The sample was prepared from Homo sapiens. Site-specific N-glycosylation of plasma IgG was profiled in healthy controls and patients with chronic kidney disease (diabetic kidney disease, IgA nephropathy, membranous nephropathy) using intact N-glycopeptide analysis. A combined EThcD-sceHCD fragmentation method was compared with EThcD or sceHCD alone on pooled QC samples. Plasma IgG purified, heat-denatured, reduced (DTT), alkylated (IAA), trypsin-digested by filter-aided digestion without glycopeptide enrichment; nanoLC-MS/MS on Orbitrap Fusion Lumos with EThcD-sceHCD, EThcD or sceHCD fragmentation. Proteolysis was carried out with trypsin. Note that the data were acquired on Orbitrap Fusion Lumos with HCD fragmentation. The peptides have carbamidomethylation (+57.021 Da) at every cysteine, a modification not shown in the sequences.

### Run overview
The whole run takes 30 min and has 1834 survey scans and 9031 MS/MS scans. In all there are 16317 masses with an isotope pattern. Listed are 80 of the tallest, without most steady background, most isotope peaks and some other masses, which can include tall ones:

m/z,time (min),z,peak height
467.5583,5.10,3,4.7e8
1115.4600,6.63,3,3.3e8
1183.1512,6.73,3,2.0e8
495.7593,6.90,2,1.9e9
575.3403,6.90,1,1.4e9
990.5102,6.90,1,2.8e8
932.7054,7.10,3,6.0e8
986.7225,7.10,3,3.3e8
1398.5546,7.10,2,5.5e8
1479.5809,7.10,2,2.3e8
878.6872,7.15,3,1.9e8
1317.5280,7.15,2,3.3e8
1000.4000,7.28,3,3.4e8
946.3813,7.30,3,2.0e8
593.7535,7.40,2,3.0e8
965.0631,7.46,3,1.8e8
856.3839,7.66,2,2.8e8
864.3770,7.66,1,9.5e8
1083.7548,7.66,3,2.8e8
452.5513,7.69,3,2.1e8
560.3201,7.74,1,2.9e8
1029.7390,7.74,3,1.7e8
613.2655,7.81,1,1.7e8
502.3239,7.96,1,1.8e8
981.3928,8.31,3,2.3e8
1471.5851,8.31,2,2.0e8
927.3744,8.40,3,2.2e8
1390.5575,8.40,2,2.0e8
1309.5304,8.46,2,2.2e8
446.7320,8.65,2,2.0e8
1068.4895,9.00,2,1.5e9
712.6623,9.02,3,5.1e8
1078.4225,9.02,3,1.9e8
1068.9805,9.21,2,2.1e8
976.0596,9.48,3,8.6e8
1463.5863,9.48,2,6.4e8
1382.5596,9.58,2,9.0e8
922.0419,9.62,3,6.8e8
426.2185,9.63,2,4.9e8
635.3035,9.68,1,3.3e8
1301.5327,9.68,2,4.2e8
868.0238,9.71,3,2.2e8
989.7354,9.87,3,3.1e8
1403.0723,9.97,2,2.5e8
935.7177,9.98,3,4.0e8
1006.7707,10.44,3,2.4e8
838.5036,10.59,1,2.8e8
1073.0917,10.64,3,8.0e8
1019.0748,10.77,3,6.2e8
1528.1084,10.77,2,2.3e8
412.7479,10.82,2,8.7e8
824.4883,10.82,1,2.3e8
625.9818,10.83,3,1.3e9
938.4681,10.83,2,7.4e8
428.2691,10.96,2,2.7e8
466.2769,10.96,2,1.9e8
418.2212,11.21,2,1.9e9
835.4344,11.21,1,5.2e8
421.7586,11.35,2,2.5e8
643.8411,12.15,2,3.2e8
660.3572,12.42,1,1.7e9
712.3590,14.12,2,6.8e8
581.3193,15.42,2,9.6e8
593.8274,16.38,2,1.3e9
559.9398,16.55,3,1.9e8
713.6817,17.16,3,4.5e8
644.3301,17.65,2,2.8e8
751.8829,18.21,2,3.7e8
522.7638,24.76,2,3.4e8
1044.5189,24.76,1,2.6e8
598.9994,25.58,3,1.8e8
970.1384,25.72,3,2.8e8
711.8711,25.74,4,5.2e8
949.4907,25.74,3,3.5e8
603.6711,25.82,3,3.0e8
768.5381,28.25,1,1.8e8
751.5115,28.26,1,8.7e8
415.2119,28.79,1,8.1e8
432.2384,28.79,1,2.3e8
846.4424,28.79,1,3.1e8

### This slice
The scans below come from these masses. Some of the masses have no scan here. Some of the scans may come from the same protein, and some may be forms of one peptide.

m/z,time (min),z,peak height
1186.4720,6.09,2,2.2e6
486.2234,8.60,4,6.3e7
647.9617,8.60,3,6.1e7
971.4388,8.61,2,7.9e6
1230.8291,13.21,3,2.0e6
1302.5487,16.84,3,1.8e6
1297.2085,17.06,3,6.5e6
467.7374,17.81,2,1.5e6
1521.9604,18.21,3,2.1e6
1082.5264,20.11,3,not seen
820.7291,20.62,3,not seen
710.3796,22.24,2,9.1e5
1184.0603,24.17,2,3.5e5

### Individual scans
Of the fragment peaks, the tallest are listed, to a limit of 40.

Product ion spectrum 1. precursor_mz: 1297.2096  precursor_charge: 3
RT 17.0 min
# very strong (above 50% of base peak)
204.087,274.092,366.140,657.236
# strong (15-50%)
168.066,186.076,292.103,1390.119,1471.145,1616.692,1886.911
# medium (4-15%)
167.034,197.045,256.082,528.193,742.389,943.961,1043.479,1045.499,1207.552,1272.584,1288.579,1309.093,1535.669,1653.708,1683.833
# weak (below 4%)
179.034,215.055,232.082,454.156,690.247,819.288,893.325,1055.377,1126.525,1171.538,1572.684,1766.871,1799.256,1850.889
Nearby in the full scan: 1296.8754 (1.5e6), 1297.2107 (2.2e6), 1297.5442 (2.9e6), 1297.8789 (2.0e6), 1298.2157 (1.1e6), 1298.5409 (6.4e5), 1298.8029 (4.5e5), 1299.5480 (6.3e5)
Likeliest peptide: LAN(HexNAc4Hex5NeuAc2)LTQGEDQYYLR selected as M+1
Est. probability: 90%
Protein: Clusterin (CLU, P10909)
Annotated peaks:
m/z 742.389: y(5)
m/z 1043.479: y(8)
m/z 1171.538: y(9)
m/z 1272.584: y(10)
m/z 168.066: HexNAc-2H2O
m/z 186.076: HexNAc-H2O
m/z 204.087: HexNAc
m/z 274.092: NeuAc-H2O
m/z 292.103: NeuAc
m/z 366.140: HexHexNAc
m/z 528.193: Hex2HexNAc
m/z 657.236: HexHexNAcNeuAc
m/z 943.961: Y1^2
m/z 1045.499: Y2^2
m/z 1126.525: Y3^2
m/z 1207.552: Y4^2
m/z 1288.579: Y5^2
m/z 1683.833: Y0
m/z 1886.911: Y1

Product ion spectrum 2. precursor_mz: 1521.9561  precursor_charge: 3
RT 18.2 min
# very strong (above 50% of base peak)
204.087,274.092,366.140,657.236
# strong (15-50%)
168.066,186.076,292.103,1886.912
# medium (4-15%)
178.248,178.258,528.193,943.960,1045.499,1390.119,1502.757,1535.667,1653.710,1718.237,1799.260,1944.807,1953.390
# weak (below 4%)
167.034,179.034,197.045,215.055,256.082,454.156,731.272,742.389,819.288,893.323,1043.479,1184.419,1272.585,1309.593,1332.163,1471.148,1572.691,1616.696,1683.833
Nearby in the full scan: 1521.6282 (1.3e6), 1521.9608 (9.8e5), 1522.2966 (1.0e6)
Likeliest peptide: LANLTQGEDQYYLR plus an N-glycan near 2880 Da; its composition is open
Est. probability: 90%
Protein: Clusterin (CLU, P10909)
Annotated peaks:
m/z 742.389: y(5)
m/z 1043.479: y(8)
m/z 1272.585: y(10)
m/z 168.066: HexNAc-2H2O
m/z 186.076: HexNAc-H2O
m/z 204.087: HexNAc
m/z 366.140: HexHexNAc
m/z 528.193: Hex2HexNAc
m/z 943.960: Y1^2
m/z 1045.499: Y2^2
m/z 1683.833: Y0
m/z 1886.912: Y1

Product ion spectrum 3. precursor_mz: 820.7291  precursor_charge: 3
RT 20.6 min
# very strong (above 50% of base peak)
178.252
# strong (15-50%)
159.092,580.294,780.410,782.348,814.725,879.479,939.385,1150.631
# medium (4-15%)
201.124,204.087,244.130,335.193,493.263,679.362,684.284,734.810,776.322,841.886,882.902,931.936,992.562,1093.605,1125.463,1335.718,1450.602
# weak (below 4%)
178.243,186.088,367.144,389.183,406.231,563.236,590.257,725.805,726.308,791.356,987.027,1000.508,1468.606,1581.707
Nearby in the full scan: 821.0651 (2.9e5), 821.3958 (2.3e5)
Likeliest peptide: DTAM(ox)FFAHWGQGTLVTVSSASTK selected as M+2
Est. probability: 85%
Could also be: DTAMFFAHW(ox)GQGTLVTVSSASTK selected as M+2, 10%
The peaks do not settle the modification site.
Protein: Immunoglobulin gamma-1 heavy chain (P0DOX5)
Annotated peaks, taking the likeliest candidate:
m/z 335.193: y(3)
m/z 406.231: y(4)
m/z 493.263: y(5)
m/z 580.294: y(6)
m/z 679.362: y(7)
m/z 780.410: y(8)
m/z 879.479: y(9)
m/z 992.562: y(10)
m/z 1093.605: y(11)
m/z 1150.631: y(12)
m/z 1335.718: y(14)
m/z 186.088: internal GQ
m/z 201.124: internal VT

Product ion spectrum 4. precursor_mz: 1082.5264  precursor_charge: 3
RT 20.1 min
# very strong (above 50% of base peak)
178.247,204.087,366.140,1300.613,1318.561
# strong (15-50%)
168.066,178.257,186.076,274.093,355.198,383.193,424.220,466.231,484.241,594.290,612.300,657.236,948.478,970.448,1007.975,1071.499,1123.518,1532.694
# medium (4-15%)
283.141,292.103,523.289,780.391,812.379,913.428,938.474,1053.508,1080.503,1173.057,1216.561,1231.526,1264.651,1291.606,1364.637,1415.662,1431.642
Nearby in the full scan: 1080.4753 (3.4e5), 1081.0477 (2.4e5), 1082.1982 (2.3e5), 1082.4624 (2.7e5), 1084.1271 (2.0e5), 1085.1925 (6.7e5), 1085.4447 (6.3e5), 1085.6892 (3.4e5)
Likeliest peptide: no confident match

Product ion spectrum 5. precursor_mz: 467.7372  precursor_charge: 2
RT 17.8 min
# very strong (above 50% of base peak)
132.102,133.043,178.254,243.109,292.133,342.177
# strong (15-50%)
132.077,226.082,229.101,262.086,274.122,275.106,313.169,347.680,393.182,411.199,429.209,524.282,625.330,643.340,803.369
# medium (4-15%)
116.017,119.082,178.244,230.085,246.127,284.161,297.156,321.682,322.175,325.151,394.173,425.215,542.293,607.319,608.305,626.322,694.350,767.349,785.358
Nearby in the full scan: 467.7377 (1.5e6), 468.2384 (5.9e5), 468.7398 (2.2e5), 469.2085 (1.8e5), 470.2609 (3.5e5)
Likeliest peptide: NQVSLTCL
Est. probability: 99%
Protein: Immunoglobulin gamma-1 heavy chain (P0DOX5) (or a close relative)
Annotated peaks:
m/z 132.102: y(1)
m/z 292.133: y(2)
m/z 393.182: y(3)
m/z 243.109: b(2)
m/z 342.177: b(3)
m/z 429.209: b(4)
m/z 542.293: b(5)
m/z 643.340: b(6)
m/z 803.369: b(7)
m/z 274.122: y(2)-18
m/z 226.082: b(2)-17
m/z 325.151: b(3)-17
m/z 411.199: b(4)-18
m/z 524.282: b(5)-18
m/z 625.330: b(6)-18
m/z 785.358: b(7)-18
m/z 262.086: internal TC
m/z 133.043: imm(C(cam))

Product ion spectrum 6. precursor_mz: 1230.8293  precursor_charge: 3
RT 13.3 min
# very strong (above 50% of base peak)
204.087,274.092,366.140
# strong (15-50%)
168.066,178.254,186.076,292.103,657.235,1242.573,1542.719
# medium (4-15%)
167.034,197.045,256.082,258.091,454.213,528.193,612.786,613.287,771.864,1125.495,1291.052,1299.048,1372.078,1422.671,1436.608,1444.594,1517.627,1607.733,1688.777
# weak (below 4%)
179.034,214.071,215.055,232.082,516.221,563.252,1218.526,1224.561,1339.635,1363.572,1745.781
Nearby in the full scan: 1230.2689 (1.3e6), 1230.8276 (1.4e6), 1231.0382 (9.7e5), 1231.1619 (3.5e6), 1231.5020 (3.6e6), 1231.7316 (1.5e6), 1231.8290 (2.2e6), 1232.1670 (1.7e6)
Likeliest peptide: no confident match

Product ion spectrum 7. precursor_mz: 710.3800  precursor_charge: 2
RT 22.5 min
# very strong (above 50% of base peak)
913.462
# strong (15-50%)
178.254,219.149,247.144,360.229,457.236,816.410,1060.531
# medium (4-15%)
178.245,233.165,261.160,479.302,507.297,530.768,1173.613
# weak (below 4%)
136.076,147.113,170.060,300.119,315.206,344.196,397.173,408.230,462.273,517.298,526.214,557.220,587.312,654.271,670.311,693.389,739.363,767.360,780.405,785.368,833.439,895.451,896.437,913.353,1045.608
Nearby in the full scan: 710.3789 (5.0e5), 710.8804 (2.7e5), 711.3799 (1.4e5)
Likeliest peptide: VFIFPPSDEQLK
Est. probability: 99%
Protein: Immunoglobulin kappa light chain (P0DOX7) (or a close relative)
Annotated peaks:
m/z 147.113: y(1)
m/z 517.298: y(4)
m/z 816.410: y(7)
m/z 913.462: y(8)
m/z 457.236: y(8)^2
m/z 1060.531: y(9)
m/z 530.768: y(9)^2
m/z 1173.613: y(10)
m/z 587.312: y(10)^2
m/z 247.144: b(2)
m/z 360.229: b(3)
m/z 507.297: b(4)
m/z 895.451: y(8)-18
m/z 896.437: y(8)-17
m/z 219.149: a(2)
m/z 479.302: a(4)
m/z 233.165: internal FI-28
m/z 261.160: internal FI
m/z 300.119: internal PSD
m/z 397.173: internal PPSD
m/z 408.230: internal FIF
m/z 526.214: internal PPSDE
m/z 557.220: internal PSDEQ
m/z 654.271: internal PPSDEQ

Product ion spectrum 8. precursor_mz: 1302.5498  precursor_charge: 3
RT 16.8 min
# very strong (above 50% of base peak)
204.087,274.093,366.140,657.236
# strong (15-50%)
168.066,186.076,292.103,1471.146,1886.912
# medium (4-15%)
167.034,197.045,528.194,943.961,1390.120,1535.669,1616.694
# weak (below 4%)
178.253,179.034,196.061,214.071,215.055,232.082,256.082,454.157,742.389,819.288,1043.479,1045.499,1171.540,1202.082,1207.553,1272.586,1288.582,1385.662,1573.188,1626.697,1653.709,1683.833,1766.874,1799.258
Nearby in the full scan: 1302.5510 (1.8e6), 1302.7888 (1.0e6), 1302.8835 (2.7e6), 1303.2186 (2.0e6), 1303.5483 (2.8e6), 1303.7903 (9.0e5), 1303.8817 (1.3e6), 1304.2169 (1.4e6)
Likeliest peptide: LANLTQGEDQYYLR carrying about 2222 Da of N-glycan of unsettled composition
Est. probability: 90%
Protein: Clusterin (CLU, P10909)
Annotated peaks:
m/z 742.389: y(5)
m/z 1043.479: y(8)
m/z 1171.540: y(9)
m/z 1272.586: y(10)
m/z 1385.662: y(11)
m/z 168.066: HexNAc-2H2O
m/z 186.076: HexNAc-H2O
m/z 204.087: HexNAc
m/z 274.093: NeuAc-H2O
m/z 292.103: NeuAc
m/z 366.140: HexHexNAc
m/z 528.194: Hex2HexNAc
m/z 657.236: HexHexNAcNeuAc
m/z 943.961: Y1^2
m/z 1045.499: Y2^2
m/z 1207.553: Y4^2
m/z 1288.582: Y5^2
m/z 1683.833: Y0
m/z 1886.912: Y1

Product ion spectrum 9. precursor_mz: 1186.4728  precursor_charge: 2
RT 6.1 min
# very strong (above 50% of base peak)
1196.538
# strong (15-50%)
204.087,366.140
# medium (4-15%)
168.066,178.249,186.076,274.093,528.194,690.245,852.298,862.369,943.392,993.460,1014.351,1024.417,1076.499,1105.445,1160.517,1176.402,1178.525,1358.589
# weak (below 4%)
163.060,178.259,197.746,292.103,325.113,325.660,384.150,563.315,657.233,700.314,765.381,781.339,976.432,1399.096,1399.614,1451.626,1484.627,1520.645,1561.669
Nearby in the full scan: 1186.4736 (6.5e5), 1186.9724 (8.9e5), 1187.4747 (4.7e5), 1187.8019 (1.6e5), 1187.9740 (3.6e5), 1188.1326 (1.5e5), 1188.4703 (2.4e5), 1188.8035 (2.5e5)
Likeliest peptide: NNSDISSTR with an N-glycan of about 1378 Da, composition not settled
Est. probability: 90%
Protein: Immunoglobulin heavy constant mu (IGHM, P01871)
Annotated peaks:
m/z 563.315: y(5)
m/z 765.381: y(7)
m/z 168.066: HexNAc-2H2O
m/z 186.076: HexNAc-H2O
m/z 204.087: HexNAc
m/z 366.140: HexHexNAc
m/z 528.194: Hex2HexNAc
m/z 700.314: Y2^2
m/z 781.339: Y3^2
m/z 862.369: Y4^2
m/z 943.392: Y5^2
m/z 993.460: Y0
m/z 1196.538: Y1
m/z 1399.614: Y2
m/z 1561.669: Y3

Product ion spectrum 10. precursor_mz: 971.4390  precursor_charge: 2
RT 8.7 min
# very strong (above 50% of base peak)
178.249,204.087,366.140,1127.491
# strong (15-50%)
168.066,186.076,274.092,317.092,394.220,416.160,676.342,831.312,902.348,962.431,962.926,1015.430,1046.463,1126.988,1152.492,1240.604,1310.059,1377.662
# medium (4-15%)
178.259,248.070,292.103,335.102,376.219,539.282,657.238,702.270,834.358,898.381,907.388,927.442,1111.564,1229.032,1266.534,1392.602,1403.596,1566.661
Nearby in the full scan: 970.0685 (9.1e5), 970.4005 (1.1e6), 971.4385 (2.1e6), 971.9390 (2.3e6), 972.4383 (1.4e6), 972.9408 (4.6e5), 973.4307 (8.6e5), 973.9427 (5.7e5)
Likeliest peptide: SCSVMHEALHNHYTQK
Est. probability: 99%
Protein: Immunoglobulin gamma-1 heavy chain (P0DOX5) (or a close relative)
Annotated peaks:
m/z 376.219: y(3)
m/z 539.282: y(4)
m/z 676.342: y(5)
m/z 927.442: y(7)
m/z 1111.564: y(9)
m/z 1240.604: y(10)
m/z 1377.662: y(11)
m/z 248.070: b(2)
m/z 335.102: b(3)
m/z 702.270: b(6)
m/z 831.312: b(7)
m/z 902.348: b(8)
m/z 1015.430: b(9)
m/z 1152.492: b(10)
m/z 1266.534: b(11)
m/z 1403.596: b(12)
m/z 1566.661: b(13)
m/z 834.358: b(14)^2
m/z 898.381: b(15)^2
m/z 317.092: b(3)-18
m/z 416.160: b(4)-18
m/z 962.431: precursor-18^2
m/z 962.926: precursor-17^2

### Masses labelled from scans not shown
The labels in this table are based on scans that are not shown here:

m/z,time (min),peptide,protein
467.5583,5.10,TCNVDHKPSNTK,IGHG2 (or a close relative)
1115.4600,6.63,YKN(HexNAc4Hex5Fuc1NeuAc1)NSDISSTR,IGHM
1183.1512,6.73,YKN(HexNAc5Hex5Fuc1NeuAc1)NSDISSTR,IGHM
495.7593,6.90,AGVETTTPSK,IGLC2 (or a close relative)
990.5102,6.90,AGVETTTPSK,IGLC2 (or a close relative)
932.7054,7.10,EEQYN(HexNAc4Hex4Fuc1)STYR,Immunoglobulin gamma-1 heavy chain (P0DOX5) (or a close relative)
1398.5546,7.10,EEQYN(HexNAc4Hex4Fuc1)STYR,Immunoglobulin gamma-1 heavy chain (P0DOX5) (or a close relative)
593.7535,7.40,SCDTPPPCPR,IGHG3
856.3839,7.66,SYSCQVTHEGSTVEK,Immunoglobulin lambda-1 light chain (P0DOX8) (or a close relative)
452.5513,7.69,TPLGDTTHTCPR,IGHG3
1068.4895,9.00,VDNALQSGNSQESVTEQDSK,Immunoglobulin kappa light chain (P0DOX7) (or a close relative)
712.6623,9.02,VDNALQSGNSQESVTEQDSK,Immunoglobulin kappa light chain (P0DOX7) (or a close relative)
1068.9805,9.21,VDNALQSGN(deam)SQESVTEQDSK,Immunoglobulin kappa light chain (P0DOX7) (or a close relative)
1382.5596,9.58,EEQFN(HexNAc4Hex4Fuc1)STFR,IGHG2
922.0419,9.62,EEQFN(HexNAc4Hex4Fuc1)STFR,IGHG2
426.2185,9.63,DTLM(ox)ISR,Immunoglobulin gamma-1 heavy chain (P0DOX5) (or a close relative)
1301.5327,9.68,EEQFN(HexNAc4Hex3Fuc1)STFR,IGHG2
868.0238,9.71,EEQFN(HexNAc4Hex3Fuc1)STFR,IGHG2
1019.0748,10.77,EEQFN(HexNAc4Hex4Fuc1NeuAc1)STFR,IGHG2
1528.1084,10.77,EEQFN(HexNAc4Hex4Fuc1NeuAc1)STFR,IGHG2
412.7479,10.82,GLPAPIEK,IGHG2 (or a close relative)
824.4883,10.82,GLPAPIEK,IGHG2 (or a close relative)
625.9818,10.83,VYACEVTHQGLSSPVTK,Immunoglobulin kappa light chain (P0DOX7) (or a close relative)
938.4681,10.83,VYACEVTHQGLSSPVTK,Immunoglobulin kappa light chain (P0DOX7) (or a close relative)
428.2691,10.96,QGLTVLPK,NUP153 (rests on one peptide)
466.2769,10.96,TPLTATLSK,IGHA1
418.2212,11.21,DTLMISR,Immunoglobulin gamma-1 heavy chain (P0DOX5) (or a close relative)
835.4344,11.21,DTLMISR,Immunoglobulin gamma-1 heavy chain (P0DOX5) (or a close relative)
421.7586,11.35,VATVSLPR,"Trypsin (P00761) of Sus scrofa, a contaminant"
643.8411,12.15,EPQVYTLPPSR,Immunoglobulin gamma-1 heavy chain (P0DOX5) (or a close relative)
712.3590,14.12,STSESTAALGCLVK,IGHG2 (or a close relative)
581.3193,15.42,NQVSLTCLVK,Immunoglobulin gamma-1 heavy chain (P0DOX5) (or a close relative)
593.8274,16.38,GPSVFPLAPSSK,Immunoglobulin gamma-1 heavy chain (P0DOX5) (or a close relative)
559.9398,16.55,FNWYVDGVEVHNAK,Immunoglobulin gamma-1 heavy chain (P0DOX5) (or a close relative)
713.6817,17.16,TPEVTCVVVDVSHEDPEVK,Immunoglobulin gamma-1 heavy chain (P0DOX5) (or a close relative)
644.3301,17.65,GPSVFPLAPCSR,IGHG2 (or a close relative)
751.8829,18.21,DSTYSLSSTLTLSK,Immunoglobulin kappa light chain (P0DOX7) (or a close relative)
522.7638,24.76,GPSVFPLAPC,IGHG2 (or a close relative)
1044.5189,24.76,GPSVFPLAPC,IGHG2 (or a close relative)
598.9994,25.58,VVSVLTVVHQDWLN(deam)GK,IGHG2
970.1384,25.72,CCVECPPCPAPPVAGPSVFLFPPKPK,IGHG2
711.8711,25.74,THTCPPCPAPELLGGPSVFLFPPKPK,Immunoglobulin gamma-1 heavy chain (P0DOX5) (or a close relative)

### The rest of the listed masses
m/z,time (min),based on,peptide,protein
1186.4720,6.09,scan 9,NNSDISSTR plus an N-glycan near 1378 Da; its composition is open,IGHM
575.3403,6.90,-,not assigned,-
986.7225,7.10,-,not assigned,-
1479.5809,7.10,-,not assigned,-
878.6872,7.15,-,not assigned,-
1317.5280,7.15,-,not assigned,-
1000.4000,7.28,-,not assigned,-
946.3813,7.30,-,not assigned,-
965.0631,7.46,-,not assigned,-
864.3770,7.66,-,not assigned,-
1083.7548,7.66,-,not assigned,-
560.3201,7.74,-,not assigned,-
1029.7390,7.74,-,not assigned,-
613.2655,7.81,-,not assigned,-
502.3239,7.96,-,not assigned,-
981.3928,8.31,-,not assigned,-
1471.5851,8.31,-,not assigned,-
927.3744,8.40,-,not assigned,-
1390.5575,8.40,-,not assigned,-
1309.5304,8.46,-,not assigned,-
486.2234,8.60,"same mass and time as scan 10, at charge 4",SCSVMHEALHNHYTQK,Immunoglobulin gamma-1 heavy chain (P0DOX5) (or a close relative)
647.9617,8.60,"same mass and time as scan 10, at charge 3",SCSVMHEALHNHYTQK,Immunoglobulin gamma-1 heavy chain (P0DOX5) (or a close relative)
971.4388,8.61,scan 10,SCSVMHEALHNHYTQK,Immunoglobulin gamma-1 heavy chain (P0DOX5) (or a close relative)
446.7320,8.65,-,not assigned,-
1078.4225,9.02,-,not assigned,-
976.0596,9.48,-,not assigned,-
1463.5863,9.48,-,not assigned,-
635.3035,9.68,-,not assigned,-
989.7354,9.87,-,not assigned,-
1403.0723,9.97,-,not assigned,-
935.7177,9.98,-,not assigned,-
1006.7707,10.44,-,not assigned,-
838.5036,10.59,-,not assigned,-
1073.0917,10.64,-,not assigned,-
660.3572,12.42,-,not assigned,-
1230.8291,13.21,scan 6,not assigned,-
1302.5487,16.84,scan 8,"LANLTQGEDQYYLR with an N-glycan of about 2222 Da, composition not settled",CLU
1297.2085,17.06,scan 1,LAN(HexNAc4Hex5NeuAc2)LTQGEDQYYLR selected as M+1,CLU
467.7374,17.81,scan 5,NQVSLTCL,Immunoglobulin gamma-1 heavy chain (P0DOX5) (or a close relative)
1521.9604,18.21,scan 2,LANLTQGEDQYYLR plus an N-glycan near 2880 Da; its composition is open,CLU
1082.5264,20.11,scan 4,not assigned,-
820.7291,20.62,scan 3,DTAM(ox)FFAHWGQGTLVTVSSASTK selected as M+2 (site uncertain),Immunoglobulin gamma-1 heavy chain (P0DOX5)
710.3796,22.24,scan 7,VFIFPPSDEQLK,Immunoglobulin kappa light chain (P0DOX7) (or a close relative)
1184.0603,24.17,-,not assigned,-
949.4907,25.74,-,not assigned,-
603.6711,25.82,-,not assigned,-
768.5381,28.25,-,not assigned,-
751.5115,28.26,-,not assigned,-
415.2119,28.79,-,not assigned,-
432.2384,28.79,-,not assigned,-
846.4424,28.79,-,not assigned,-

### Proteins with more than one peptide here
- Scans 3, 5 and 10: 3 peptides of Immunoglobulin gamma-1 heavy chain (P0DOX5). These scans cover residues 101-123, 363-370 and 426-441 of its 449 residues. 2 of the peptides could also come from a close relative.